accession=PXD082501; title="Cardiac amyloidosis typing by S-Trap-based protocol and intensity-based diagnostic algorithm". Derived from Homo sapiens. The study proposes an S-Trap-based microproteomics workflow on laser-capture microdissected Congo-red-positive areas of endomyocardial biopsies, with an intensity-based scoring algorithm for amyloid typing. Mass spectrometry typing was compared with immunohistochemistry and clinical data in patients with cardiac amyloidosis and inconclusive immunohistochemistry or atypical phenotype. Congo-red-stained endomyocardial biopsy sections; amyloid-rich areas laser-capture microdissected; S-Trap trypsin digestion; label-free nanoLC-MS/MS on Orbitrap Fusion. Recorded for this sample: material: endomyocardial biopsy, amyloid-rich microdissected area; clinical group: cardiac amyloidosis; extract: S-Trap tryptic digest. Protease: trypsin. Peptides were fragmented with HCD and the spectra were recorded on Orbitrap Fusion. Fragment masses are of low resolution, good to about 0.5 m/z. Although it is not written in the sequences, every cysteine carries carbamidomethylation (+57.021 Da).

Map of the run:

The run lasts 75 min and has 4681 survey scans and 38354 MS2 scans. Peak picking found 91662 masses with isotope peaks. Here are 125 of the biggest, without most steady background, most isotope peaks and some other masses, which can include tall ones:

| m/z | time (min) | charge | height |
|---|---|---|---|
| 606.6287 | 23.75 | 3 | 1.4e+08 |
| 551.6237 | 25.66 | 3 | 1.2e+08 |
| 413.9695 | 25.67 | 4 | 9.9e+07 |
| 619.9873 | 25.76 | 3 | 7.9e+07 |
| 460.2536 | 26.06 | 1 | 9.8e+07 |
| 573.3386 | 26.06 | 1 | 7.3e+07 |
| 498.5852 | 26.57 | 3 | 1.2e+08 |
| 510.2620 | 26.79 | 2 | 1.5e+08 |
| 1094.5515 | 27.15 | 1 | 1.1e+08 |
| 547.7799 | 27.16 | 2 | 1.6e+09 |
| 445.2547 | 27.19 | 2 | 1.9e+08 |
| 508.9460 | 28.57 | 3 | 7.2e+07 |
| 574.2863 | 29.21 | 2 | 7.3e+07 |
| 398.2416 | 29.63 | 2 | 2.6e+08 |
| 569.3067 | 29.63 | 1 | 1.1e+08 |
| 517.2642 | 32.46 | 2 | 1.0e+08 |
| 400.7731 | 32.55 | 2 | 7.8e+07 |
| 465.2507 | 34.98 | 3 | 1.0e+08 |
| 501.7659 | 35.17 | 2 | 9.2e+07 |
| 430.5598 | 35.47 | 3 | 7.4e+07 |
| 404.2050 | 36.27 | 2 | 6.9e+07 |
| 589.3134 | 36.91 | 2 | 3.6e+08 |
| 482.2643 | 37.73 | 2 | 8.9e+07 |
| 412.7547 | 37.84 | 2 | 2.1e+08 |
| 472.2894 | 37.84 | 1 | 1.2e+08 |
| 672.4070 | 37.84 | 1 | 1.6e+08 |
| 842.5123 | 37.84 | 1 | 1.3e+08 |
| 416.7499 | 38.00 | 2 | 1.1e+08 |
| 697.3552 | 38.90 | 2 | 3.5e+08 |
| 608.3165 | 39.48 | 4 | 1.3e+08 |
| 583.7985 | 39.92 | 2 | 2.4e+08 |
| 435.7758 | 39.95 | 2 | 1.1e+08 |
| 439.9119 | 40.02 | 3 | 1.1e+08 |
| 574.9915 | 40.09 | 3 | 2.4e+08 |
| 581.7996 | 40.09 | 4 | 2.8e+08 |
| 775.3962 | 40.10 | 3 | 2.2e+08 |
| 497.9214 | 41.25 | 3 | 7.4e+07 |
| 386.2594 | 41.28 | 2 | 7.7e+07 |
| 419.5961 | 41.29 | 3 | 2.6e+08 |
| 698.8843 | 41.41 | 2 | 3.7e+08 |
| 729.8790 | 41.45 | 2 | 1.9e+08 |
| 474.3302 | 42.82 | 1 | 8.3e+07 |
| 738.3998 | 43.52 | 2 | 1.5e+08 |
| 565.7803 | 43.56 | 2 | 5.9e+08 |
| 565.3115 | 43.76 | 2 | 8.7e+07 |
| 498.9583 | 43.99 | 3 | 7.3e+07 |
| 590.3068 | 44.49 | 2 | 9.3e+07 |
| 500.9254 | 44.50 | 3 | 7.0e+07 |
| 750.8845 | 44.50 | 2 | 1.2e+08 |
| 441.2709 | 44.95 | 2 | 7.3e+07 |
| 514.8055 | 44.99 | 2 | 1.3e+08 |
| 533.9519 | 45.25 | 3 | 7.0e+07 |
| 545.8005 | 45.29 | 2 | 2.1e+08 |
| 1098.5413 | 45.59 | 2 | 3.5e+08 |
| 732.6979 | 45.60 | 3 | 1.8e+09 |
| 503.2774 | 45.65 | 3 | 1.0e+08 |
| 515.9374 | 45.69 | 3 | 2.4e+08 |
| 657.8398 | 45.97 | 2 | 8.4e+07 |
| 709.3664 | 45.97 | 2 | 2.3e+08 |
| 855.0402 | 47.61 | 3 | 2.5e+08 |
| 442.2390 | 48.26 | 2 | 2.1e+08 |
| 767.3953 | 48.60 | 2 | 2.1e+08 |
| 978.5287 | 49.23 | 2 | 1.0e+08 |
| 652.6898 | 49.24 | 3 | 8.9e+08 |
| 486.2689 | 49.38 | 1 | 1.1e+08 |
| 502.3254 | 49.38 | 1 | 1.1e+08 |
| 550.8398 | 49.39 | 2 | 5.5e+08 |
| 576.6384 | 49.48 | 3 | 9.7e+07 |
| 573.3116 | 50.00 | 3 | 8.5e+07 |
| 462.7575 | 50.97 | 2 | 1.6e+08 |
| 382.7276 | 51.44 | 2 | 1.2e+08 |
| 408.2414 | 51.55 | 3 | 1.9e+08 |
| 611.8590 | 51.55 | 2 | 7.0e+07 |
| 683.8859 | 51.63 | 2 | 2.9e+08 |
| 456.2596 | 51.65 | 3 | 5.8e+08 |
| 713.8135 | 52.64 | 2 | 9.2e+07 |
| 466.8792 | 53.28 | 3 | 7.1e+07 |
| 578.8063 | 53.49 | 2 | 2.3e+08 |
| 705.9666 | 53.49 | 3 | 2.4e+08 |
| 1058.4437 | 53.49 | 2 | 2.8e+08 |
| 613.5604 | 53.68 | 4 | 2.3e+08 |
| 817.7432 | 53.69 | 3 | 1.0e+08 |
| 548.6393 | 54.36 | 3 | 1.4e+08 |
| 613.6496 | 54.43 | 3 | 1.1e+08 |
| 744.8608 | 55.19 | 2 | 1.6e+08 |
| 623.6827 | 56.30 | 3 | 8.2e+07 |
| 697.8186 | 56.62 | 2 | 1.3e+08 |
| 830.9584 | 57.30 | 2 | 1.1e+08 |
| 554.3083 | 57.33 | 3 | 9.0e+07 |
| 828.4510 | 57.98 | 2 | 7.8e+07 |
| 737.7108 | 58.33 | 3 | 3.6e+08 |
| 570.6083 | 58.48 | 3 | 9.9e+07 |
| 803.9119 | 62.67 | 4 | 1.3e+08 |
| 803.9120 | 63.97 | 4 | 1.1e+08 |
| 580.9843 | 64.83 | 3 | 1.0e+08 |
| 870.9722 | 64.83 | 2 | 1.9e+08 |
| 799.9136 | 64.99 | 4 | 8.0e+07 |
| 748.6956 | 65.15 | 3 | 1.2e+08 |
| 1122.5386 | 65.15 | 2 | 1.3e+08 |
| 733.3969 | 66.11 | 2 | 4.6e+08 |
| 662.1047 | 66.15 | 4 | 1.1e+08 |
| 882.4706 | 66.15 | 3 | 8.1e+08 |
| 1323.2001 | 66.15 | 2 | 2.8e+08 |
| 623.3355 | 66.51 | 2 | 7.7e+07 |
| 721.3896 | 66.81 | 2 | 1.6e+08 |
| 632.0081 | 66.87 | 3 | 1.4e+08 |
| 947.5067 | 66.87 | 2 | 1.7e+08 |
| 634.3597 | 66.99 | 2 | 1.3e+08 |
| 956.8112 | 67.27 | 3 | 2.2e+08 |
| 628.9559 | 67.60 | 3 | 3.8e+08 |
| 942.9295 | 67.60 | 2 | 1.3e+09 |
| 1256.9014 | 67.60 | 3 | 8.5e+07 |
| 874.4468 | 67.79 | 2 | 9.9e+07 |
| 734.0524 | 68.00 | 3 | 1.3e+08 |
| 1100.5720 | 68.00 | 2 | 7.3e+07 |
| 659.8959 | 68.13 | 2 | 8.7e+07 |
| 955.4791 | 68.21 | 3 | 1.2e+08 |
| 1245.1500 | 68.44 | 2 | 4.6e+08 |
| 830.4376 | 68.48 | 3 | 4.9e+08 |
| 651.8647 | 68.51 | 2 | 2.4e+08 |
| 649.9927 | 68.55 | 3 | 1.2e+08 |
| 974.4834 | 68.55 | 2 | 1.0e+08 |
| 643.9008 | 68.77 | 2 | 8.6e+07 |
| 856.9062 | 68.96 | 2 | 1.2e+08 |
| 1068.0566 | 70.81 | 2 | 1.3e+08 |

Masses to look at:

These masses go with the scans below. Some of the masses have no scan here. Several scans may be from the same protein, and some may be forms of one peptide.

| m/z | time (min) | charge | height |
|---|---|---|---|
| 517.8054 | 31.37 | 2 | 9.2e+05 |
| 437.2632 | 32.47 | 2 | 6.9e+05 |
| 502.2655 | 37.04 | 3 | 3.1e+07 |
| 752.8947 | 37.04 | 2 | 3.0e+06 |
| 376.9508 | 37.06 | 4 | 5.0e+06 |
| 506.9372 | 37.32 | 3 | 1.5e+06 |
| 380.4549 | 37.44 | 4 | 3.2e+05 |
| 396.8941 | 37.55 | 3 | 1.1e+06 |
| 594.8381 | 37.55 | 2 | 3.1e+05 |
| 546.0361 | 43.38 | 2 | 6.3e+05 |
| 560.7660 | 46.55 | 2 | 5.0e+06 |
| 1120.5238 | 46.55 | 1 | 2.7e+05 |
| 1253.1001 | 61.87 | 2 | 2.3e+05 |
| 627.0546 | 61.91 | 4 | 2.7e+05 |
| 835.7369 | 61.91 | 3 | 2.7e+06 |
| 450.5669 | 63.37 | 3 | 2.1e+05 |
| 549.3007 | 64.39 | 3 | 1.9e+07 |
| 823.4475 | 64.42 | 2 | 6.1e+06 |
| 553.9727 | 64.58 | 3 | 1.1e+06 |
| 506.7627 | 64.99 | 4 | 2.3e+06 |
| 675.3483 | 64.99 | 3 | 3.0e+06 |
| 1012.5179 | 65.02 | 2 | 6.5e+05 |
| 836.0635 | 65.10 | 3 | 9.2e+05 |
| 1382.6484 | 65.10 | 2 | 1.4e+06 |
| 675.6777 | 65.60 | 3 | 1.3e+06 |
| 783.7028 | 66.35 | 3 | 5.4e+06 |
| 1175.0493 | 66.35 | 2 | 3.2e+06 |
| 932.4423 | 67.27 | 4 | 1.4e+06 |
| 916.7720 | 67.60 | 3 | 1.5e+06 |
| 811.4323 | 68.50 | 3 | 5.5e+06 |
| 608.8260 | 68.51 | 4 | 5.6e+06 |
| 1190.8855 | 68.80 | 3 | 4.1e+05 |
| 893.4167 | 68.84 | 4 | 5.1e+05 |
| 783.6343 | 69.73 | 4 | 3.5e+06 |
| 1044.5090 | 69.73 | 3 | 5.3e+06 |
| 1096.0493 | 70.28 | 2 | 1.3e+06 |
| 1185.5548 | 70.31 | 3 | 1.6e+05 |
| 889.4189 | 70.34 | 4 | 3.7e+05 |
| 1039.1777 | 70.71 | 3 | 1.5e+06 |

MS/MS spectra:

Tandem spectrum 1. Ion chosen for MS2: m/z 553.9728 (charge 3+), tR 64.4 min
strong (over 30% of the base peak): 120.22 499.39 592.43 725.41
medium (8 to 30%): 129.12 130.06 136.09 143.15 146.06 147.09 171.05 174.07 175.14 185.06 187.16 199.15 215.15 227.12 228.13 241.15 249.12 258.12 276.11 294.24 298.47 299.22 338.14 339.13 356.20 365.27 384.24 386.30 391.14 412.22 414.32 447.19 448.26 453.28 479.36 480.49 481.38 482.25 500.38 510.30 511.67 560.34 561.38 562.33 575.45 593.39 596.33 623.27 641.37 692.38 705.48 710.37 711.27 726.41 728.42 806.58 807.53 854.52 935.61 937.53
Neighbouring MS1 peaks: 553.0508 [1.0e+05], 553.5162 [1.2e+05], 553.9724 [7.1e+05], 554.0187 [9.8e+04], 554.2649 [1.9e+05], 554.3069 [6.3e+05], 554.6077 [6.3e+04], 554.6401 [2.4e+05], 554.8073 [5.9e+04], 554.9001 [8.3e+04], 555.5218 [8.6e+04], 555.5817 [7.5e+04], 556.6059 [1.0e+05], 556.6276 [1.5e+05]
Ion assignments: nothing assigned
Candidates: unassigned

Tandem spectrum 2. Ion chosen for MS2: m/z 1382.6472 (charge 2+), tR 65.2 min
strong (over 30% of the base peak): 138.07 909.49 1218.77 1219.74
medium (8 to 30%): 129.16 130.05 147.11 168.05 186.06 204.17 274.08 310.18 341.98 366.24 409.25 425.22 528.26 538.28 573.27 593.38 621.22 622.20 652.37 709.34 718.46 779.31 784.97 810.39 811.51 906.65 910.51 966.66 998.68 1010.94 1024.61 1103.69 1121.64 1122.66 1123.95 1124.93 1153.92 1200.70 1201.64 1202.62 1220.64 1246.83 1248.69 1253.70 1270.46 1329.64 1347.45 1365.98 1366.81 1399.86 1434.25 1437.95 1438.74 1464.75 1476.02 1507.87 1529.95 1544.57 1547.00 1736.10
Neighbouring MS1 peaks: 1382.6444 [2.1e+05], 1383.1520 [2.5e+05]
Ion assignments:
- 1218.77: y11
- 1219.74: y11 M+1
- 909.49: y8
- 310.18: y2
- 129.16: y1-H2O
- 810.39: y7
- 538.28: y4
- 910.51: y8 M+1
- 709.34: y6
- 147.11: y1
- 652.37: y5
- 621.22: b5
- 1507.87: y14
- 811.51: y7 M+1
- 1121.64: y10
- 425.22: y3
- 1024.61: y9
- 1122.66: y10 M+1
- 593.38: a5
Candidates:
1. FSKEEVDQM[+15.9949]FAAFPPDVTGNLDYK (firm)

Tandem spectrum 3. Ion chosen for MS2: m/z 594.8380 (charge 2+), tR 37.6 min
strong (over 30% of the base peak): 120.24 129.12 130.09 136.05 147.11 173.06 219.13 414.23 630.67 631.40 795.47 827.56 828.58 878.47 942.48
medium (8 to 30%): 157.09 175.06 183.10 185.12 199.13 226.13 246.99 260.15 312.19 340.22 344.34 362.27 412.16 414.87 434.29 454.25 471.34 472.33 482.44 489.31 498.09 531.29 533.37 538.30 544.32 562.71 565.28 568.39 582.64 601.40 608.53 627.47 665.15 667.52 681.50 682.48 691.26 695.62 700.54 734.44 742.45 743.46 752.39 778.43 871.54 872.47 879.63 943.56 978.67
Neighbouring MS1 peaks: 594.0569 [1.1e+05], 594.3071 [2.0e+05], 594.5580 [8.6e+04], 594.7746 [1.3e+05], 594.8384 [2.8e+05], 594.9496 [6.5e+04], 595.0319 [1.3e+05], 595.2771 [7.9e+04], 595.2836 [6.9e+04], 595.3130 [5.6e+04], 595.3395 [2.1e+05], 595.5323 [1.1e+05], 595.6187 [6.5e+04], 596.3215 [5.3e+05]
Ion assignments:
- 219.13: a2
- 827.56: y8
- 942.48: y9
- 414.23: y8²⁺
- 120.24: immonium F
- 129.12: y1-H2O
- 147.11: y1
- 828.58: y8 M+1
- 246.99: b2
- 943.56: y9 M+1
- 362.27: b3
- 601.40: y6
- 260.15: y2
- 544.32: y5
Candidates:
1. VFDPEGKGVLK (firm)

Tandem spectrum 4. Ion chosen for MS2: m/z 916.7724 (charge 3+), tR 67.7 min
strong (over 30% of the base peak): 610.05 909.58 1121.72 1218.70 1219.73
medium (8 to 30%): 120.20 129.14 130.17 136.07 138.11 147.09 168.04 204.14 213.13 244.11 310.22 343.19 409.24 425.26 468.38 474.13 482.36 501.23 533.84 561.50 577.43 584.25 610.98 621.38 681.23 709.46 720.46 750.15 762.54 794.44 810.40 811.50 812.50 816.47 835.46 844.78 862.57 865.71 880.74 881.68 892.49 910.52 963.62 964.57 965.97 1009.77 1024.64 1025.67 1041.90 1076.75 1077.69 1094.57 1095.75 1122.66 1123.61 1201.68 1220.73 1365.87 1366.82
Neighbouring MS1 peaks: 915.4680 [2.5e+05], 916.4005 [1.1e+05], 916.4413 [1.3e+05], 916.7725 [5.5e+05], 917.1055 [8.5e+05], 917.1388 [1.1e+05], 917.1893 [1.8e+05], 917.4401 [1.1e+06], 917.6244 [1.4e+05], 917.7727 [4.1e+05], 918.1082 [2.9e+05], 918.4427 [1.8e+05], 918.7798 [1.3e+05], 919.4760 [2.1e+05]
Relative to scan 2, this peptide measures about 15.98 Da lighter. Recurring here: scan 2's y2, y3, y6, y7, y8, y9, y10 and y11.
Ion assignments:
- 610.05: y11²⁺
- 1218.70: y11
- 909.58: y8
- 1219.73: y11 M+1
- 1121.72: y10
- 310.22: y2
- 120.20: immonium F
- 910.52: y8 M+1
- 561.50: y10²⁺
- 129.14: y1-H2O
- 963.62: b8
- 136.07: immonium Y
- 1094.57: b9
- 1024.64: y9
- 1122.66: y10 M+1
- 810.40: y7
- 147.09: y1
- 709.46: y6
- 720.46: b6
- 964.57: b8 M+1
- 1095.75: b9 M+1
- 892.49: y8-NH3
- 1365.87: y12
- 1025.67: y9 M+1
- 835.46: b7
- 621.38: b5
- 1201.68: y11-NH3
- 482.36: b8²⁺
- 425.26: y3
Candidates:
1. FSKEEVDQMFAAFPPDVTGNLDYK (firm)

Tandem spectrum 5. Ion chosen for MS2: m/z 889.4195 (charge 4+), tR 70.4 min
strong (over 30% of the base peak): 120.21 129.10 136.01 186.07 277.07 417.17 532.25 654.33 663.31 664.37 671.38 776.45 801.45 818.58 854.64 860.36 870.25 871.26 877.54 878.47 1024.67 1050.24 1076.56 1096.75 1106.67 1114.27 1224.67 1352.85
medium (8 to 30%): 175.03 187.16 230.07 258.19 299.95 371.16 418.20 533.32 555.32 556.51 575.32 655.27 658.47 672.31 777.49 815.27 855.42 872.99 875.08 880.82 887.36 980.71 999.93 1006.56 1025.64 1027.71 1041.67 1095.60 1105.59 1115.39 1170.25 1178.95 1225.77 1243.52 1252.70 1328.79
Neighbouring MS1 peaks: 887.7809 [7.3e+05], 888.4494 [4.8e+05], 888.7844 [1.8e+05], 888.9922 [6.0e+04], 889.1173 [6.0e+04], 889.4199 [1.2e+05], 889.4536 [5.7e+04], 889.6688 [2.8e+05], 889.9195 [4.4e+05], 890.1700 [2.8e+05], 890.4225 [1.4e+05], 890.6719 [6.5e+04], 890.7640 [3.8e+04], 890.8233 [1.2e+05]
Ion assignments:
- 663.31: y5
- 1050.24: y17²⁺
- 417.17: y3
- 1024.67: y8
- 129.10: b2
- 1114.27: y18²⁺
- 671.38: b8
- 877.54: y7
- 532.25: y4
- 776.45: y6
- 1224.67: y10
- 818.58: b9
- 120.21: immonium F
- 186.07: b3
- 664.37: y5 M+1
- 1352.85: y11
- 878.47: y7 M+1
- 777.49: y6 M+1
- 1095.60: y9
- 999.93: y16²⁺
- 371.16: b5
- 1025.64: y8 M+1
- 1225.77: y10 M+1
- 418.20: y3 M+1
- 887.36: b10-H2O
- 1178.95: y19²⁺
- 815.27: y13²⁺
- 672.31: b8 M+1
- 555.32: b7-NH3
- 1006.56: y8-H2O
- 175.03: y1
- 1328.79: b13
Candidates:
1. AGGANSNVFSM[+15.9949]FEQTQIQEFKEAFTIMDQNR (firm)

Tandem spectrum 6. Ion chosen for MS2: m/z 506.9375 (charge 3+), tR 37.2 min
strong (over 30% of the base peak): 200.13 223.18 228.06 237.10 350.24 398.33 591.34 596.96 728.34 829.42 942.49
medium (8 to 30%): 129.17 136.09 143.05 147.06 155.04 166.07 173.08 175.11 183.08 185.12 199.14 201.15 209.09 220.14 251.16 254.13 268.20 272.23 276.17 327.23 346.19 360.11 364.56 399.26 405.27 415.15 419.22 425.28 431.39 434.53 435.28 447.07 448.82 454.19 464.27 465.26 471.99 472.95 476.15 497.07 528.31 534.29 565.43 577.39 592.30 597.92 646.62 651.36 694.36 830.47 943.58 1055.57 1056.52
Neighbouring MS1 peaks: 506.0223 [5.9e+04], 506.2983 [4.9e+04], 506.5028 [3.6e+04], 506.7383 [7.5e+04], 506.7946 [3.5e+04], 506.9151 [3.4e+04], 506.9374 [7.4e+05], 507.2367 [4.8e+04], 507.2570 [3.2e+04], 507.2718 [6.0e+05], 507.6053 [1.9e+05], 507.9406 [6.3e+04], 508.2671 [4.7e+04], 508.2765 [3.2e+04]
Ion assignments: nothing assigned
Candidates: unknown

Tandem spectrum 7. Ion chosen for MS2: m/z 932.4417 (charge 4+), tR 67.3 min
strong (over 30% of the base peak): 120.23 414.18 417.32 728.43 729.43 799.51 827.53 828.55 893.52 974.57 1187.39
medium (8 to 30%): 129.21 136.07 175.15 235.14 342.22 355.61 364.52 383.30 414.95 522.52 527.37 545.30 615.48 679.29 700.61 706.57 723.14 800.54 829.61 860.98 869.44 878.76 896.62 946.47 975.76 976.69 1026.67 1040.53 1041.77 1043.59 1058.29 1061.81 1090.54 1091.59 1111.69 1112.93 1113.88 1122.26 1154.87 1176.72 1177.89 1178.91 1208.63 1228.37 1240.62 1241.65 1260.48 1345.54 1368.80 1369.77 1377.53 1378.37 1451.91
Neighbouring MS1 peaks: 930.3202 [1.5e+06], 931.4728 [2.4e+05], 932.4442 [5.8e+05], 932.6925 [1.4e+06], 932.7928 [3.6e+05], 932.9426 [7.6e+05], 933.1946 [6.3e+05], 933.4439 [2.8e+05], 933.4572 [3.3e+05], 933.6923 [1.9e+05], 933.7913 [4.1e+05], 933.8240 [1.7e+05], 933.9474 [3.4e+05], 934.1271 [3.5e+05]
Ion assignments:
- 728.43: b8
- 827.53: b9
- 799.51: a9
- 729.43: b8 M+1
- 974.57: b10
- 417.32: y3
- 828.55: b9 M+1
- 893.52: y7
- 414.18: b9²⁺
- 120.23: immonium F
- 1040.53: y8
- 1260.48: y20²⁺
- 1058.29: y17²⁺
- 1240.62: y10
- 129.21: a1
- 527.37: b6
- 975.76: b10 M+1
- 896.62: b24³⁺
- 1111.69: y9
- 1122.26: y18²⁺
- 679.29: y5
- 175.15: y1
- 1368.80: y11
- 1208.63: b12
- 1241.65: y10 M+1
- 1377.53: y22²⁺
- 1043.59: b11-H2O
- 342.22: b4
- 1369.77: y11 M+1
Candidates:
1. RAGGANSNVFSM[+15.9949]FEQTQIQEFKEAFTIM[+15.9949]DQNR (firm)

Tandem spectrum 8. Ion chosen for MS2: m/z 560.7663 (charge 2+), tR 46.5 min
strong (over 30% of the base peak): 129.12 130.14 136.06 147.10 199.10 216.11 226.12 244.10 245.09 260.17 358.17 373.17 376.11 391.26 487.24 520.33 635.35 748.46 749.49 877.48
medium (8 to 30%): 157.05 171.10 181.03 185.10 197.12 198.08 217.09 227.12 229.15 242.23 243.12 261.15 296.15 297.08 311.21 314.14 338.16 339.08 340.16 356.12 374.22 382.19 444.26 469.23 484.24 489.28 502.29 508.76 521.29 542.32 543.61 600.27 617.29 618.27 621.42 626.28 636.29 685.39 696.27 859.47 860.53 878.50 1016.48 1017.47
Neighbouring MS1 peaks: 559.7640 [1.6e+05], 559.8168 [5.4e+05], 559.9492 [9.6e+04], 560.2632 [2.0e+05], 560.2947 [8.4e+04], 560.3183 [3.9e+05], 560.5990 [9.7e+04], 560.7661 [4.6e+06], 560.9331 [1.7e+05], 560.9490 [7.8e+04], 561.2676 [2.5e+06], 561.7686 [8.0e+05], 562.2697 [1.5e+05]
Ion assignments:
- 216.11: a2
- 635.35: y5
- 748.46: y6
- 877.48: y7
- 244.10: b2
- 147.10: y1
- 520.33: y4
- 260.17: y2
- 391.26: y3
- 226.12: b2-H2O
- 130.14: y1-NH3
- 373.17: b3
- 129.12: y1-H2O
- 749.49: y6 M+1
- 636.29: y5 M+1
- 469.23: b4-NH3
- 878.50: y7 M+1
- 859.47: y7-H2O
- 618.27: y5-NH3
- 502.29: y4-H2O
- 356.12: b3-NH3
- 860.53: y7-H2O M+1
- 617.29: y5-H2O
- 242.23: y2-H2O
- 521.29: y4 M+1
Candidates:
1. NEEIDEMIK (firm)

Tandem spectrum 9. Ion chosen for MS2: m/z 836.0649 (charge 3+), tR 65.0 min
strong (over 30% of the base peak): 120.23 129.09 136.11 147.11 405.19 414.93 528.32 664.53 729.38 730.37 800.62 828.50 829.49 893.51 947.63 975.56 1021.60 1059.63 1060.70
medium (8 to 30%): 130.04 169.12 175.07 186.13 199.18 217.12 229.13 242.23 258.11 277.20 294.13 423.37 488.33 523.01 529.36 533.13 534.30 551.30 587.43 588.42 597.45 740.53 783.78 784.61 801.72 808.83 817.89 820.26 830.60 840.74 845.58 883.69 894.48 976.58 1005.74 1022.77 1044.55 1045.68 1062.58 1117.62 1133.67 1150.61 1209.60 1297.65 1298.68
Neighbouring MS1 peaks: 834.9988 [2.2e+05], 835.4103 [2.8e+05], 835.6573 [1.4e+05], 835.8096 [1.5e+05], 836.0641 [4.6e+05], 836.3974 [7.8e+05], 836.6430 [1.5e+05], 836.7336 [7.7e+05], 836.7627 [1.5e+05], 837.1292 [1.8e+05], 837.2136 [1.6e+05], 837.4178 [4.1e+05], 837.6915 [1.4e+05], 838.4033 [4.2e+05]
Ion assignments:
- 828.50: b9
- 729.38: b8
- 528.32: b6
- 120.23: immonium F
- 730.37: b8 M+1
- 129.09: a1 or y1-H2O
- 975.56: b10
- 893.51: y7
- 829.49: b9 M+1
- 147.11: y1
- 664.53: y5
- 1021.60: y8
- 414.93: b9²⁺
- 551.30: y4
- 1150.61: y9
- 529.36: b6 M+1
- 294.13: y2
- 1062.58: b11
- 523.01: b11-H2O²⁺
- 534.30: y4-NH3
- 894.48: y7 M+1
- 1297.65: y10
- 488.33: b10²⁺
- 423.37: y3
- 1133.67: y9-NH3
- 1022.77: y8 M+1
- 1209.60: b12
- 1298.68: y10 M+1
- 976.58: b10 M+1
- 1044.55: b11-H2O
- 277.20: y2-NH3
Candidates:
1. RAGGAN[+0.9840]SNVFSM[+15.9949]FEQTQIQEFK (good)
2. RAGGANSN[+0.9840]VFSM[+15.9949]FEQTQIQEFK (speculative)

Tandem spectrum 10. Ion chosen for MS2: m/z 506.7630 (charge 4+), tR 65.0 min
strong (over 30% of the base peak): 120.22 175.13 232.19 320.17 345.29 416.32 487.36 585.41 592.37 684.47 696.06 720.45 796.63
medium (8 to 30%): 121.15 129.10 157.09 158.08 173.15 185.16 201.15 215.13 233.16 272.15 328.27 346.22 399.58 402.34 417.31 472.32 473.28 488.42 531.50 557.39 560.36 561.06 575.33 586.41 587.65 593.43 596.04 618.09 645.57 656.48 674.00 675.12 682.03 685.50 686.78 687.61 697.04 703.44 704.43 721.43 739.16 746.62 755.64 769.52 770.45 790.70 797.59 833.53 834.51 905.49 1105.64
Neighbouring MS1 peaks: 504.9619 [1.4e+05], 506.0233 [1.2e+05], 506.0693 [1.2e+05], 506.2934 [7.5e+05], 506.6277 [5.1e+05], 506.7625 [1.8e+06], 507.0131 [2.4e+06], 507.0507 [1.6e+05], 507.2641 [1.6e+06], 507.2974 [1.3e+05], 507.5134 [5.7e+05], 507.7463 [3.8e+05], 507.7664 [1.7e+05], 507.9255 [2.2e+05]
Ion assignments:
- 416.32: y4
- 345.29: y3
- 232.19: y2
- 120.22: immonium F
- 487.36: y5
- 320.17: b3
- 175.13: y1
- 696.06: b12²⁺
- 796.63: y14²⁺
- 215.13: y2-NH3
- 675.12: y12²⁺
- 560.36: y10²⁺
- 417.31: y4 M+1
- 173.15: b2
- 645.57: b11²⁺
- 739.16: y13²⁺
- 769.52: b13²⁺
- 618.09: y11²⁺ or y16³⁺
- 488.42: y5 M+1
- 328.27: y3-NH3
- 905.49: b8
Candidates:
1. DGFIDKNDLRDTFAALGR (firm)

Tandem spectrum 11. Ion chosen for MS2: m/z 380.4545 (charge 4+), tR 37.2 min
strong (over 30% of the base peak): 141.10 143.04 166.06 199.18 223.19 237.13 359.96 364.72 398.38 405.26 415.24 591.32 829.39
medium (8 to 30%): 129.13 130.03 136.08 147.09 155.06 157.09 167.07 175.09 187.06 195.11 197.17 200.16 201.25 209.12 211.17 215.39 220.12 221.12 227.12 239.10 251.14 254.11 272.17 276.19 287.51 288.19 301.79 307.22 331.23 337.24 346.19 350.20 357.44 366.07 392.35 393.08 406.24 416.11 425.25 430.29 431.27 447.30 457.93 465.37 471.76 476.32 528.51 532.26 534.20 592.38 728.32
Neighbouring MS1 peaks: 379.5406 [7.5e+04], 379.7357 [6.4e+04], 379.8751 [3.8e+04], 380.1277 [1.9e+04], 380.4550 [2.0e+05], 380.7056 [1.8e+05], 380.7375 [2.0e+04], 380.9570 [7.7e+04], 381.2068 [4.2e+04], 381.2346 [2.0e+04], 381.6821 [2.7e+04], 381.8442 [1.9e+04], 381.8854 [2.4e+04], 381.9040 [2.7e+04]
Ion assignments:
- 591.32: y5
- 398.38: y10³⁺
- 364.72: y6²⁺
- 415.24: y7²⁺
- 405.26: y3
- 829.39: y7
- 728.32: y6
- 471.76: y8²⁺
- 276.19: y2
- 528.51: y9²⁺
- 592.38: y5 M+1
- 447.30: b4-NH3
- 211.17: b2-NH3
- 534.20: y4
Candidates:
1. NLVHIITHGEEK[+14.0157]D (fair)
2. NLVHIITHGEEKD[+14.0157] (speculative)

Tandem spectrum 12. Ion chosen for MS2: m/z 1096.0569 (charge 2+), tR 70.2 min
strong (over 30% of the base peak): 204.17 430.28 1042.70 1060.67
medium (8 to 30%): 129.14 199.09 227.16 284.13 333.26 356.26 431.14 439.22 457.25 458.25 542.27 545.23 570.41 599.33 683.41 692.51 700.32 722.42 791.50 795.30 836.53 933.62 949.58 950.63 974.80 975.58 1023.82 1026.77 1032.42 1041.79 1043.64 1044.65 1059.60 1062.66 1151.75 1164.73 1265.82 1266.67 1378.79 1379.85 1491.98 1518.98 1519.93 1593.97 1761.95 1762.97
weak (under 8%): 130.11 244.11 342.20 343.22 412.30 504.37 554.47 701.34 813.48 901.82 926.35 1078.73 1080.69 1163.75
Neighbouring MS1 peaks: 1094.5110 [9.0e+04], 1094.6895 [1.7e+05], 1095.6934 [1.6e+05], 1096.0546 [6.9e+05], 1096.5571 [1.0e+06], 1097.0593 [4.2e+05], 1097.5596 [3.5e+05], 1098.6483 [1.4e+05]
Ion assignments:
- 430.28: y4
- 204.17: y2
- 974.80: y17²⁺
- 1378.79: y12
- 431.14: y4 M+1
- 1761.95: b16
- 1062.66: y9-H2O
- 1379.85: y12 M+1
- 1265.82: y11
- 1151.75: y10
- 1762.97: b16 M+1
- 1266.67: y11 M+1
- 795.30: b8-H2O
- 1491.98: y13
- 700.32: b7
- 1032.42: y18²⁺
- 599.33: b6
- 933.62: y8
- 333.26: y3
- 129.14: b2
- 545.23: y5
- 791.50: y7
- 692.51: y6
- 1080.69: y9
- 813.48: b8
- 412.30: y4-H2O
- 244.11: b3
Candidates:
1. GADPEETILNAFK[+14.0157]VFDPEGK (good)

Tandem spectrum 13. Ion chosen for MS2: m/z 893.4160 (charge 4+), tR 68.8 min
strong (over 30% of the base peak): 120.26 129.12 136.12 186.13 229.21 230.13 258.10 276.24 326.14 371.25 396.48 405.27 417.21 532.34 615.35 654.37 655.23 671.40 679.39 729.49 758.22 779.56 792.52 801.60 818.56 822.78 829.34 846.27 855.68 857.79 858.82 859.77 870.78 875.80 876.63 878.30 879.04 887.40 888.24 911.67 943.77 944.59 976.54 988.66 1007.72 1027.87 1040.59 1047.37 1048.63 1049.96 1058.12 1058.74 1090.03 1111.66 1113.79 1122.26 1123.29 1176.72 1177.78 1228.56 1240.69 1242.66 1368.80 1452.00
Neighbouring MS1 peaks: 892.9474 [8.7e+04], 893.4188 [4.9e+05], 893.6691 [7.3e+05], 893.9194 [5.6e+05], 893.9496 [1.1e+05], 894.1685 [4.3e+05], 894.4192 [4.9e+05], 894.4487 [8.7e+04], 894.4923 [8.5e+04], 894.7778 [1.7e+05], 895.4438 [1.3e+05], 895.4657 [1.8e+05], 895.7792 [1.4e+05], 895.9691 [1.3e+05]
Compared with scan 5, this peptide measures about 15.99 Da heavier. The peaks in common include that scan's b2, b3, b5, b8, y3 and y4. Shifted by that mass: that scan's y5 to 679.39, y6 to 792.52, y8 to 1040.59, y9 to 1111.66, y10 to 1240.69.
Ion assignments:
- 417.21: y3
- 679.39: y5
- 129.12: b2
- 671.40: b8
- 120.26: immonium F
- 792.52: y6
- 1240.69: y10
- 186.13: b3
- 532.34: y4
- 943.77: y15²⁺
- 1040.59: y8
- 1368.80: y11
- 1111.66: y9
- 1007.72: y16²⁺
- 371.25: b5
- 1122.26: y18²⁺
- 779.56: b15²⁺
- 1058.12: y17²⁺
Candidates:
1. AGGANSNVFSM[+15.9949]FEQTQIQEFKEAFTIM[+15.9949]DQNR (firm)

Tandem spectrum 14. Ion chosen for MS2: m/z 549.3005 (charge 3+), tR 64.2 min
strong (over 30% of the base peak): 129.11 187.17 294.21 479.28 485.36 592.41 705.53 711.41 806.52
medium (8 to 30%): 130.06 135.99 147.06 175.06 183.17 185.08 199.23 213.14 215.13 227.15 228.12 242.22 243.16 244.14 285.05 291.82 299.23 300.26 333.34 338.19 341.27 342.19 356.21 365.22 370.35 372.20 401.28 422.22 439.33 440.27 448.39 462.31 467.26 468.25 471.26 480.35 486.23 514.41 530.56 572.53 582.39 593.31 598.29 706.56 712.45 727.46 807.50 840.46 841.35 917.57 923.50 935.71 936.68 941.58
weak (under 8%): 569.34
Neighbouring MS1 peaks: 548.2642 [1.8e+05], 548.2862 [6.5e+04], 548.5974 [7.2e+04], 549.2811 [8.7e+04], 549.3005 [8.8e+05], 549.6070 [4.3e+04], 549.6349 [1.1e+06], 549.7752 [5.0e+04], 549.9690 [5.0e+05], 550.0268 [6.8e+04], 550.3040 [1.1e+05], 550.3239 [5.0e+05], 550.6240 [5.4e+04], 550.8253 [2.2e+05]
Ion assignments:
- 592.41: y5
- 485.36: b5
- 129.11: y1-H2O
- 705.53: y6
- 711.41: b7
- 294.21: y2
- 479.28: y4
- 806.52: y7
- 147.06: y1
- 365.22: y3
- 840.46: b8
- 299.23: b3
- 356.21: b7²⁺
- 593.31: y5 M+1
- 941.58: b9
- 462.31: y4-NH3 or b9-H2O²⁺
- 291.82: b6²⁺
- 706.56: y6 M+1
- 471.26: b9²⁺
- 242.22: b2
- 923.50: b9-H2O
- 807.50: y7 M+1
- 712.45: b7 M+1
- 486.23: b5 M+1
- 467.26: b5-H2O
- 582.39: b6
- 480.35: y4 M+1
- 370.35: b4
- 841.35: b8 M+1
- 183.17: y3²⁺
Candidates:
1. LKGADPEETILNAFK (firm)

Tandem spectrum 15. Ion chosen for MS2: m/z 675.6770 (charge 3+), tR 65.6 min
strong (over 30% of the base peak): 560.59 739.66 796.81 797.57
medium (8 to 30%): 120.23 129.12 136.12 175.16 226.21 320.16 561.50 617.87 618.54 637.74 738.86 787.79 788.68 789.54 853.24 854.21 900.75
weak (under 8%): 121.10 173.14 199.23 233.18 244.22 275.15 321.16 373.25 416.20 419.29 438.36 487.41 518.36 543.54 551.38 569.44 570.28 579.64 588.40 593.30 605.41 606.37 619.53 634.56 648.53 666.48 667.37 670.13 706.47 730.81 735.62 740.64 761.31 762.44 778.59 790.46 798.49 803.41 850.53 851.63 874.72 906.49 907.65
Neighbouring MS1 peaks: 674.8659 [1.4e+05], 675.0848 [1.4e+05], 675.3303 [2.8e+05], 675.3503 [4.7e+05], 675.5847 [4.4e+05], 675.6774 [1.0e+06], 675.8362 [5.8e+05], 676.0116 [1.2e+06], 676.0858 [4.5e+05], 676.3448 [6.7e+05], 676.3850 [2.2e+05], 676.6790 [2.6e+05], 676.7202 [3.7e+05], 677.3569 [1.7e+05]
Relative to scan 10, this peptide measures about 0.99 Da heavier. The peaks in common include scan 10's b3, y1, y4, y5, y10²⁺, y13²⁺ and y14²⁺.
Ion assignments:
- 560.59: y10²⁺
- 796.81: y14²⁺
- 739.66: y13²⁺
- 120.23: immonium F
- 853.24: y15²⁺
- 320.16: b3
- 617.87: y11²⁺ or b17³⁺
- 175.16: y1
- 637.74: y17³⁺ or b11-NH3²⁺
- 487.41: y5
- 850.53: y8
- 416.20: y4
- 906.49: b8
- 588.40: b10²⁺
Candidates:
1. DGFIDKN[+0.9840]DLRDTFAALGR (good)

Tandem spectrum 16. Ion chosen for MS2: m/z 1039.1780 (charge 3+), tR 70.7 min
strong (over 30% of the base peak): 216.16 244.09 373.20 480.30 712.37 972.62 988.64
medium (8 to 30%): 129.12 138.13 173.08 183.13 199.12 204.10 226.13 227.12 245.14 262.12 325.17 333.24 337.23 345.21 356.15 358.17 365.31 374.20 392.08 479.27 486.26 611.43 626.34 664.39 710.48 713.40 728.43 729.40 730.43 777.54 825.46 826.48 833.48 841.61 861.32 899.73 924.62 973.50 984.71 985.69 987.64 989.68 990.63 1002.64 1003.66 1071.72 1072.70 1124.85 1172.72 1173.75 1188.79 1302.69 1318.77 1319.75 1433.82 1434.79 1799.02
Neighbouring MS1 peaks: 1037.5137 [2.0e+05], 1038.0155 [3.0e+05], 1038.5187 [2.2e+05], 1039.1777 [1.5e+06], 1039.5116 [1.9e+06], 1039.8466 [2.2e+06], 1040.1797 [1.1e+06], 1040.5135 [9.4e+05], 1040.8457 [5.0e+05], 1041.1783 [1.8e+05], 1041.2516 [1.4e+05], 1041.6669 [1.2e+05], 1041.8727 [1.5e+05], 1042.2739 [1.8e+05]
Ion assignments:
- 373.20: b3
- 244.09: b2
- 480.30: y4
- 712.37: y6
- 216.16: a2
- 972.62: y8 or b17²⁺
- 1433.82: y12
- 1172.72: y10
- 1302.69: y11-NH3
- 825.46: y7
- 1319.75: y11
- 226.13: b2-H2O
- 899.73: y16²⁺
- 333.24: y3
- 1318.77: b23²⁺ or b11
- 129.12: y1-H2O
- 1071.72: y9
- 611.43: y5
- 730.43: b6
- 356.15: b3-NH3
- 1173.75: y10 M+1
- 713.40: y6 M+1
- 486.26: b4
- 1434.79: y12 M+1
- 374.20: b3 M+1
- 345.21: a3
- 826.48: y7 M+1
Candidates:
1. NEEIDEM[+15.9949]IKEAPGPINFTVFLTMFGEK (firm)

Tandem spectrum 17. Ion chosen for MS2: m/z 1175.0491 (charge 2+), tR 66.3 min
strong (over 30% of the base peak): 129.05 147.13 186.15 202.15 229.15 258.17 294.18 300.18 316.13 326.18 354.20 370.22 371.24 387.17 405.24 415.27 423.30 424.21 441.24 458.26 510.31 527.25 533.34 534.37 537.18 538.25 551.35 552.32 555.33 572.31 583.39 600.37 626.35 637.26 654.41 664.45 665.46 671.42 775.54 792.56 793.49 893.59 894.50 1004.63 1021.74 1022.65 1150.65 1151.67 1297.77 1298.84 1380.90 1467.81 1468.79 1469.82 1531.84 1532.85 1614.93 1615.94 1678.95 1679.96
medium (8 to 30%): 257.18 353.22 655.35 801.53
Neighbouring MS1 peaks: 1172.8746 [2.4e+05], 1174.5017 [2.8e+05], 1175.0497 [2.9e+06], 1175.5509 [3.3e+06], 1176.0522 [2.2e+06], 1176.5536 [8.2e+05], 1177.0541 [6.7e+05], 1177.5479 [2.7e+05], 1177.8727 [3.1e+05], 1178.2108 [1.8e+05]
Relative to scan 5, this peptide measures about 1205.57 Da lighter. The peaks in common include that scan's b2, b3, b5 and b8. Moved by the same mass: scan 5's y11 to 147.13 (y1 here).
Ion assignments:
- 664.45: y5
- 551.35: y4
- 294.18: y2
- 555.33: b7-NH3
- 423.30: y3
- 1021.74: y8
- 671.42: b8
- 1678.95: y13
- 792.56: y6
- 893.59: y7
- 1297.77: y10
- 1679.96: y13 M+1
- 371.24: b5
- 186.15: b3
- 1150.65: y9
- 354.20: b5-NH3
- 441.24: b6-NH3
- 1532.85: y12 M+1
- 1531.84: y12
- 1298.84: y10 M+1
- 552.32: y4 M+1
- 129.05: b2
- 665.46: y5 M+1
- 458.26: b6
- 147.13: y1
- 1151.67: y9 M+1
- 894.50: y7 M+1
- 1022.65: y8 M+1
- 793.49: y6 M+1
- 572.31: b7
- 353.22: b5-H2O
- 801.53: b9-NH3
- 257.18: b4
Candidates:
1. AGGANSNVFSM[+15.9949]FEQTQIQEFK (firm)

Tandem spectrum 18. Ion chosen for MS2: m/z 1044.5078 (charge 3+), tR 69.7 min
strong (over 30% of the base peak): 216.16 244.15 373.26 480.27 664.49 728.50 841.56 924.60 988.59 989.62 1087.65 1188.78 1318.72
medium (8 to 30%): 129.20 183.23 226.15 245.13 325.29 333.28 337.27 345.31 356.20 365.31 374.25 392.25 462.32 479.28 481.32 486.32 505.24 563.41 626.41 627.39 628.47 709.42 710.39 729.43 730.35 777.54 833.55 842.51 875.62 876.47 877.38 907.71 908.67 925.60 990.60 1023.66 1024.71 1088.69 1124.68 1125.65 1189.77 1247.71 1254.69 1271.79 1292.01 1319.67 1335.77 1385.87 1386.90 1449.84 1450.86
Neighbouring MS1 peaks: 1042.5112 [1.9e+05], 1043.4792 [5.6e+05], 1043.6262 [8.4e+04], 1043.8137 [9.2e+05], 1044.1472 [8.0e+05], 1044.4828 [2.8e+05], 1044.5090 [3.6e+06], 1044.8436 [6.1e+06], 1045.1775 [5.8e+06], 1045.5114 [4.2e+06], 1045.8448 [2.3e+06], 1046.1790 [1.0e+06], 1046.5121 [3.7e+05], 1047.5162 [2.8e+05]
Relative to scan 16, this peptide measures about 15.99 Da heavier. Recurring here: scan 16's b2, b3, b4, b6, y3 and y4. Moved by the same mass: scan 16's y5 to 627.39, y6 to 728.50, y7 to 841.56, y9 to 1087.65, y10 to 1188.78.
Ion assignments:
- 373.26: b3
- 244.15: b2
- 988.59: y8
- 1188.78: y10
- 728.50: y6
- 216.16: a2
- 1087.65: y9
- 1318.72: b11
- 989.62: y8 M+1
- 480.27: y4
- 841.56: y7
- 907.71: y16²⁺
- 1319.67: b11 M+1
- 1189.77: y10 M+1
- 226.15: b2-H2O
- 627.39: y5
- 333.28: y3
- 1449.84: y12
- 1088.69: y9 M+1
- 374.25: b3 M+1
- 730.35: b6
- 842.51: y7 M+1
- 1450.86: y12 M+1
- 729.43: y6 M+1
- 877.38: b7
- 1335.77: y11
- 345.31: a3
- 1247.71: b10
- 462.32: y4-H2O
- 356.20: b3-NH3
- 129.20: y1-H2O
- 481.32: y4 M+1
- 486.32: b4
- 628.47: y5 M+1
Candidates:
1. NEEIDEM[+15.9949]IKEAPGPINFTVFLTM[+15.9949]FGEK (firm)

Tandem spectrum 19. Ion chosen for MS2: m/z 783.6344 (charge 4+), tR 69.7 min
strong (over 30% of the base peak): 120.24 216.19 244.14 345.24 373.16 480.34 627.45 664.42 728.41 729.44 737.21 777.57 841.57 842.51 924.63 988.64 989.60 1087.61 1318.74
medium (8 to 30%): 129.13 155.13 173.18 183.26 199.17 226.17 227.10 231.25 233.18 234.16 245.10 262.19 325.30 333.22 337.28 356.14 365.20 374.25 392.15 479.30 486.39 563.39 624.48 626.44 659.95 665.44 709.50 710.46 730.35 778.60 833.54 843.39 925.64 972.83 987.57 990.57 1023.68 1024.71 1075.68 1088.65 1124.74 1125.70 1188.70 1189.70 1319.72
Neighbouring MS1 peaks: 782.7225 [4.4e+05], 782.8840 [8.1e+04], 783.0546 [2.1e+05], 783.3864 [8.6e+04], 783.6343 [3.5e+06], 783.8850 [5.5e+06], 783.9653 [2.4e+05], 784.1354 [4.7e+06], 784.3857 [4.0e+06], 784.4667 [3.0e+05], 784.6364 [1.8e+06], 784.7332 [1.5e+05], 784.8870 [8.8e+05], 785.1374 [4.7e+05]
The same neutral mass as scan 18, at another charge and at about the same time. The peaks in common include scan 18's y3, y4, y5, y6, y7, y8, y9 and y10.
Ion assignments:
- 988.64: y8
- 728.41: y6
- 244.14: b2
- 373.16: b3
- 841.57: y7
- 120.24: immonium F
- 989.60: y8 M+1
- 216.19: a2
- 1087.61: y9
- 345.24: a3
- 737.21: b13²⁺
- 1318.74: b11
- 480.34: y4
- 627.45: y5
- 729.44: y6 M+1
- 842.51: y7 M+1
- 226.17: b2-H2O
- 1319.72: b11 M+1
- 1188.70: y10
- 659.95: b11²⁺
- 1088.65: y9 M+1
- 333.22: y3
- 129.13: y1-H2O
- 624.48: b10²⁺
- 1189.70: y10 M+1
- 486.39: b4
- 356.14: b3-NH3
- 374.25: b3 M+1
- 972.83: b17²⁺
Candidates:
1. NEEIDEM[+15.9949]IKEAPGPINFTVFLTM[+15.9949]FGEK (firm)

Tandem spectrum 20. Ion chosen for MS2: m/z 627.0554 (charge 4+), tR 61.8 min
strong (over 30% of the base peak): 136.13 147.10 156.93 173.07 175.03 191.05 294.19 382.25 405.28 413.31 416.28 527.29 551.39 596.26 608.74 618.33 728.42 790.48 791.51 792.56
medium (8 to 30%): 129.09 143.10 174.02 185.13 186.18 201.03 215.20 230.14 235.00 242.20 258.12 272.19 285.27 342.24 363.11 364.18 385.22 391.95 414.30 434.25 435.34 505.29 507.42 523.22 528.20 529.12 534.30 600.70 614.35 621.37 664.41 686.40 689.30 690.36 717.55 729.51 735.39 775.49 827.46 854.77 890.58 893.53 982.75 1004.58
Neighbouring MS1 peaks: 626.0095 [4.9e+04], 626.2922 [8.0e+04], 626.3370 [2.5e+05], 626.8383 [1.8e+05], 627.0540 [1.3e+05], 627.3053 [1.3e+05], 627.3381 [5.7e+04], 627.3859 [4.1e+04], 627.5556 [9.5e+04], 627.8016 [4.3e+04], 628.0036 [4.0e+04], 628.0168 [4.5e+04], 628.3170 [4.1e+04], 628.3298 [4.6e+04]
Compared with scan 9, the neutral mass is about 0.98 Da lighter. The peaks in common include scan 9's y1, y2, y4, y5 and y7.
Ion assignments:
- 728.42: b8
- 527.29: b6
- 551.39: y4
- 147.10: y1
- 413.31: b5
- 294.19: y2
- 664.41: y5
- 129.09: a1 or y1-H2O
- 614.35: b7
- 827.46: b9
- 893.53: y7
- 143.10: b3²⁺
- 342.24: b4
- 775.49: y6-NH3
- 534.30: y4-NH3
- 729.51: b8 M+1
- 285.27: b3
- 1004.58: y8-NH3
Candidates:
1. RAGGANSNVFSM[+15.9949]FEQTQIQEFK (firm)

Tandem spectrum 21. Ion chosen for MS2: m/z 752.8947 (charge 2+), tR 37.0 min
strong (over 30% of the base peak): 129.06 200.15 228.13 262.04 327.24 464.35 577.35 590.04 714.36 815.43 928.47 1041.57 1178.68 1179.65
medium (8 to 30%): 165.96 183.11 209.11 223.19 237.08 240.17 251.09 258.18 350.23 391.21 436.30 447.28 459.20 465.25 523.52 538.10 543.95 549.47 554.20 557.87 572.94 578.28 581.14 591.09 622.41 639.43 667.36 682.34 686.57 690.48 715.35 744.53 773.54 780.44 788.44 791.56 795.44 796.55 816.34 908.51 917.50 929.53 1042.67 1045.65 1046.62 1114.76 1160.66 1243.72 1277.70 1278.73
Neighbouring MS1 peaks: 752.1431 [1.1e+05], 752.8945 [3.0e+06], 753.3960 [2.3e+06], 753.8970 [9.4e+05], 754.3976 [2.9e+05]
Ion assignments:
- 1178.68: y10
- 200.15: a2
- 228.13: b2
- 464.35: b4
- 577.35: b5 or y5
- 928.47: y8
- 590.04: y10²⁺
- 1041.57: y9
- 714.36: y6
- 1179.65: y10 M+1
- 327.24: b3
- 815.43: y7
- 262.04: y2
- 686.57: b12²⁺
- 639.43: y11²⁺
- 1042.67: y9 M+1
- 1277.70: y11
- 929.53: y8 M+1
- 622.41: b11²⁺
- 791.56: b7
- 465.25: b4 M+1
- 1278.73: y11 M+1
- 690.48: b6
- 436.30: a4
- 391.21: y3
- 1160.66: y10-H2O
- 447.28: b4-NH3
- 715.35: y6 M+1
- 1114.76: b10
- 816.34: y7 M+1
- 773.54: b7-H2O
- 1243.72: b11
- 557.87: b10²⁺
Candidates:
1. NLVHIITHGEEKD (firm)

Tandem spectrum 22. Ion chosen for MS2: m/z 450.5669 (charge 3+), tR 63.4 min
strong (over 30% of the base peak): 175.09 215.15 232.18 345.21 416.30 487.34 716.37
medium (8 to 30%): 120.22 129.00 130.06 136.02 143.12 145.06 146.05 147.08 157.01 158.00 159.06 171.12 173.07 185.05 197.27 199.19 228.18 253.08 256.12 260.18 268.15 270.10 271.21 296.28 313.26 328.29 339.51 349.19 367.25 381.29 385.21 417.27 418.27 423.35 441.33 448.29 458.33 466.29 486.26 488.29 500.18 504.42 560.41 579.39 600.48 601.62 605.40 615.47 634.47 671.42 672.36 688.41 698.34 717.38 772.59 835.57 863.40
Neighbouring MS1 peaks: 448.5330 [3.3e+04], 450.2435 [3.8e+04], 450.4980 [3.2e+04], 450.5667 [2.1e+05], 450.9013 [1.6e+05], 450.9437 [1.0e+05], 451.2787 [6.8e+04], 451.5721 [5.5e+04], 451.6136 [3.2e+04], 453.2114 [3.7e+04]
Relative to scan 15, the neutral mass is about 675.33 Da lighter. Recurring here: that scan's y1, y4 and y5.
Ion assignments:
- 487.34: y5
- 416.30: y4
- 175.09: y1
- 345.21: y3
- 215.15: y2-NH3
- 232.18: y2
- 716.37: b6
- 120.22: immonium F
- 488.29: y5 M+1
- 717.38: b6 M+1
- 698.34: b6-H2O
- 500.18: b4
- 863.40: b7
- 417.27: y4 M+1
- 634.47: y6
Candidates:
1. N[+0.9840]DLRDTFAALGR (good)

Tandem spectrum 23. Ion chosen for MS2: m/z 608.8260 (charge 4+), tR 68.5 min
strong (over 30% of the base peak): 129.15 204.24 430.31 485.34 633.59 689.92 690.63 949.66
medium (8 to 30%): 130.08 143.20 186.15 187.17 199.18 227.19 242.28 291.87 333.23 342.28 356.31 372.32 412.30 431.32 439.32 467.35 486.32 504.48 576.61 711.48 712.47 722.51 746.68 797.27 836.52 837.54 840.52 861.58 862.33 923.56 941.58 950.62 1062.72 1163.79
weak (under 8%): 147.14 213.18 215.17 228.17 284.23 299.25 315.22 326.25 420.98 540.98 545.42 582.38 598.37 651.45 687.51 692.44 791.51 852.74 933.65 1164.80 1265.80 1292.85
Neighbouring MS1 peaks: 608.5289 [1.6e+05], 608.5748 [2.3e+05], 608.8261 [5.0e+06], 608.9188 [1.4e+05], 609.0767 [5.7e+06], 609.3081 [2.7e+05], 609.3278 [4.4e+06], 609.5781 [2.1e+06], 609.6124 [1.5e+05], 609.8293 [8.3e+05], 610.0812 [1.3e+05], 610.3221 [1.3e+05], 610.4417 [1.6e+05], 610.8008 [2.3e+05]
Compared with scan 12, this peptide measures about 241.18 Da heavier. The peaks in common include scan 12's y2, y3, y4, y5, y6, y7, y8 and y11. Moved by the same mass: scan 12's b3 to 485.34 (b5 here), b6 to 840.52 (b8 here), b7 to 941.58 (b9 here).
Ion assignments:
- 430.31: y4
- 129.15: y1-H2O
- 204.24: y2
- 485.34: b5
- 689.92: y12²⁺
- 633.59: y11²⁺
- 711.48: b7
- 187.17: y2-NH3
- 797.27: y14²⁺
- 431.32: y4 M+1
- 746.68: y13²⁺
- 941.58: b9
- 356.31: b7²⁺
- 840.52: b8
- 923.56: b9-H2O
- 1062.72: y9-H2O
- 576.61: y10²⁺
- 333.23: y3
- 412.30: y4-H2O
- 486.32: b5 M+1
- 467.35: b5-H2O or y8²⁺
- 861.58: y15²⁺
- 712.47: b7 M+1
- 242.28: b2
- 291.87: b6²⁺
- 147.14: y1
- 420.98: b8²⁺
- 791.51: y7
- 852.74: y15-H2O²⁺
- 1265.80: y11
- 545.42: y5
- 692.44: y6
- 582.38: b6
- 315.22: y3-H2O
- 933.65: y8
- 299.25: b3
- 540.98: y9²⁺
Candidates:
1. LKGADPEETILNAFK[+14.0157]VFDPEGK (good)

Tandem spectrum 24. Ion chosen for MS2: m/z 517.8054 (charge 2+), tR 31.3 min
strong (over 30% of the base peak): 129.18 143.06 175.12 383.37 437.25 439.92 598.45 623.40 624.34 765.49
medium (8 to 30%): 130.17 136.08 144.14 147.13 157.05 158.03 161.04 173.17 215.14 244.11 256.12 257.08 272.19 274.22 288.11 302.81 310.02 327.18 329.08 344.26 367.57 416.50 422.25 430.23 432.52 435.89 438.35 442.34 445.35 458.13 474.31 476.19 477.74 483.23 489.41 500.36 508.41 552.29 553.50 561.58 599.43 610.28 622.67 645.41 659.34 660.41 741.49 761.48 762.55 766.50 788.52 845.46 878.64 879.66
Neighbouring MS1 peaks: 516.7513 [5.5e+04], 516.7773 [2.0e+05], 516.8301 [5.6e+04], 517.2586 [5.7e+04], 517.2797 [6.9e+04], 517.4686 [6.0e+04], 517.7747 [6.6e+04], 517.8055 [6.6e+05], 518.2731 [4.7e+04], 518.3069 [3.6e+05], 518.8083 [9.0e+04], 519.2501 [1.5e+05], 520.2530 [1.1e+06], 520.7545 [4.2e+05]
Ion assignments:
- 129.18: a2
- 439.92: y7²⁺
- 765.49: y6
- 623.40: y5
- 437.25: y3
- 175.12: y1
- 383.37: y6²⁺
- 598.45: b6
- 624.34: y5 M+1
- 878.64: y7
- 766.50: y6 M+1
- 552.29: y4
- 761.48: b7
- 599.43: b6 M+1
- 438.35: y3 M+1
- 879.66: y7 M+1
- 489.41: y8²⁺
- 136.08: immonium Y
- 762.55: b7 M+1
- 274.22: y2
Candidates:
1. GVLK[+14.0157]ADYVR (good)

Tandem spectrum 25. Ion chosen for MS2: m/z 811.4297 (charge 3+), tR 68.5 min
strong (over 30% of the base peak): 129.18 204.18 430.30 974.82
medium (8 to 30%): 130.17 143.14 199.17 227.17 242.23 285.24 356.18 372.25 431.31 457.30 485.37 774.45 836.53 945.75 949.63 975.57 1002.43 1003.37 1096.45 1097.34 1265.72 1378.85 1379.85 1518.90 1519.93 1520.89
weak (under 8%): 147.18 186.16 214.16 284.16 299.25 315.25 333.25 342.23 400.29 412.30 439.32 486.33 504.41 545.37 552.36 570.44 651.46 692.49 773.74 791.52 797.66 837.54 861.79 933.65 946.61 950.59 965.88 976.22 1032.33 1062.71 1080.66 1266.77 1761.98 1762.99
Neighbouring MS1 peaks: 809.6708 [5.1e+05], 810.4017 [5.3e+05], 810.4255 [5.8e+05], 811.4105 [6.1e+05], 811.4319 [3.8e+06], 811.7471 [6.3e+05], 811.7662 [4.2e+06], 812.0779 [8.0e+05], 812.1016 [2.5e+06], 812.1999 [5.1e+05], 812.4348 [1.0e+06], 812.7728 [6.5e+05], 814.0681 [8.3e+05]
The same neutral mass as scan 23, at another charge and at about the same time. The peaks in common include scan 23's y2, y3, y4, y5, y6, y7, y8 and y11.
Ion assignments:
- 129.18: y1-H2O
- 430.30: y4
- 204.18: y2
- 974.82: y17²⁺
- 485.37: b5
- 1096.45: y20²⁺
- 431.31: y4 M+1
- 1002.43: b18²⁺
- 774.45: y7-NH3
- 242.23: b2
- 1378.85: y12
- 356.18: b7²⁺
- 1265.72: y11
- 457.30: a5
- 1379.85: y12 M+1
- 1266.77: y11 M+1
- 486.33: b5 M+1
- 412.30: y4-H2O
- 545.37: y5
- 1032.33: y18²⁺
- 933.65: y8
- 342.23: a4
- 1080.66: y9
- 1062.71: y9-H2O
- 692.49: y6
- 333.25: y3
- 315.25: y3-H2O
- 791.52: y7
- 147.18: y1
- 214.16: a2
- 299.25: b3
Candidates:
1. LKGADPEETILNAFK[+14.0157]VFDPEGK (good)

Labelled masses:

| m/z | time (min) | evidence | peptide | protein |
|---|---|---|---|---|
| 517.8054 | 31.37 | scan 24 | GVLK[+14.0157]ADYVR | MYL2 |
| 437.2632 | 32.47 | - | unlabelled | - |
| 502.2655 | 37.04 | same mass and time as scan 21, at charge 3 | NLVHIITHGEEKD | MYL2 |
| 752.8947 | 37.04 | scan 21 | NLVHIITHGEEKD | MYL2 |
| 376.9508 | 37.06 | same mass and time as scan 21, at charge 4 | NLVHIITHGEEKD | MYL2 |
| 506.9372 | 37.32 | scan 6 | unlabelled | - |
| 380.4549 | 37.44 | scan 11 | NLVHIITHGEEK[+14.0157]D (site uncertain) | MYL2 |
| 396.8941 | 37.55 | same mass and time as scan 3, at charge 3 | VFDPEGKGVLK | MYL2 |
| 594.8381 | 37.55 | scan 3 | VFDPEGKGVLK | MYL2 |
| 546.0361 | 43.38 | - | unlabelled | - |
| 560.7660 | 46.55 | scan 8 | NEEIDEMIK | MYL2 |
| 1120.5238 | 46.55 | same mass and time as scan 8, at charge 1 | NEEIDEMIK | MYL2 |
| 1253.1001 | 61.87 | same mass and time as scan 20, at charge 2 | RAGGANSNVFSM[+15.9949]FEQTQIQEFK | MYL2 |
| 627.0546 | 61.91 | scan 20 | RAGGANSNVFSM[+15.9949]FEQTQIQEFK | MYL2 |
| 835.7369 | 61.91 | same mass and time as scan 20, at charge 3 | RAGGANSNVFSM[+15.9949]FEQTQIQEFK | MYL2 |
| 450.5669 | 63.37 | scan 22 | N[+0.9840]DLRDTFAALGR | MYL2 |
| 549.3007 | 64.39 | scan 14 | LKGADPEETILNAFK | MYL2 |
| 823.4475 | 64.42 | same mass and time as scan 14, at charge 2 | LKGADPEETILNAFK | MYL2 |
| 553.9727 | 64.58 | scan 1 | unlabelled | - |
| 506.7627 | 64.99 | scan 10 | DGFIDKNDLRDTFAALGR | MYL2 |
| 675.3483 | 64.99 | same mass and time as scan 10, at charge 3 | DGFIDKNDLRDTFAALGR | MYL2 |
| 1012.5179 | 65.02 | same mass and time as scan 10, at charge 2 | DGFIDKNDLRDTFAALGR | MYL2 |
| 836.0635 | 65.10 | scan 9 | RAGGAN[+0.9840]SNVFSM[+15.9949]FEQTQIQEFK (site uncertain) | MYL2 |
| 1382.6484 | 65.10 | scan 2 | FSKEEVDQM[+15.9949]FAAFPPDVTGNLDYK | MYL2 |
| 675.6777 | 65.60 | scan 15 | DGFIDKN[+0.9840]DLRDTFAALGR | MYL2 |
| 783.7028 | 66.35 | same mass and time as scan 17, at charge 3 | AGGANSNVFSM[+15.9949]FEQTQIQEFK | MYL2 |
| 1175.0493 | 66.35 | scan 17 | AGGANSNVFSM[+15.9949]FEQTQIQEFK | MYL2 |
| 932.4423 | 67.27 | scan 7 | RAGGANSNVFSM[+15.9949]FEQTQIQEFKEAFTIM[+15.9949]DQNR | MYL2 |
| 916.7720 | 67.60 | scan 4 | FSKEEVDQMFAAFPPDVTGNLDYK | MYL2 |
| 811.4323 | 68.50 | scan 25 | LKGADPEETILNAFK[+14.0157]VFDPEGK | MYL2 |
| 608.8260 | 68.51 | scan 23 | LKGADPEETILNAFK[+14.0157]VFDPEGK | MYL2 |
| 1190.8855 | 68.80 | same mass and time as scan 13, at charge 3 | AGGANSNVFSM[+15.9949]FEQTQIQEFKEAFTIM[+15.9949]DQNR | MYL2 |
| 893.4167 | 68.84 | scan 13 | AGGANSNVFSM[+15.9949]FEQTQIQEFKEAFTIM[+15.9949]DQNR | MYL2 |
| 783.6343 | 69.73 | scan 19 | NEEIDEM[+15.9949]IKEAPGPINFTVFLTM[+15.9949]FGEK | MYL2 |
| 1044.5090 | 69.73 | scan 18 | NEEIDEM[+15.9949]IKEAPGPINFTVFLTM[+15.9949]FGEK | MYL2 |
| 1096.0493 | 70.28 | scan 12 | GADPEETILNAFK[+14.0157]VFDPEGK | MYL2 |
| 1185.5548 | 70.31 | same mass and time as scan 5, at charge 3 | AGGANSNVFSM[+15.9949]FEQTQIQEFKEAFTIMDQNR | MYL2 |
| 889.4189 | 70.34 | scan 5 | AGGANSNVFSM[+15.9949]FEQTQIQEFKEAFTIMDQNR | MYL2 |
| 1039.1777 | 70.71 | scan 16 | NEEIDEM[+15.9949]IKEAPGPINFTVFLTMFGEK | MYL2 |

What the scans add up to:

- Scans 2, 3, 4, 5, 7, 8, 9, 10, 11, 12, 13, 14, 15, 16, 17, 18, 19, 20, 21, 22, 23, 24 and 25: 15 peptides of Myosin regulatory light chain 2, ventricular/cardiac muscle isoform (MYL2, P10916). These scans cover residues 9-58, 63-120 and 130-166 of its 166 residues.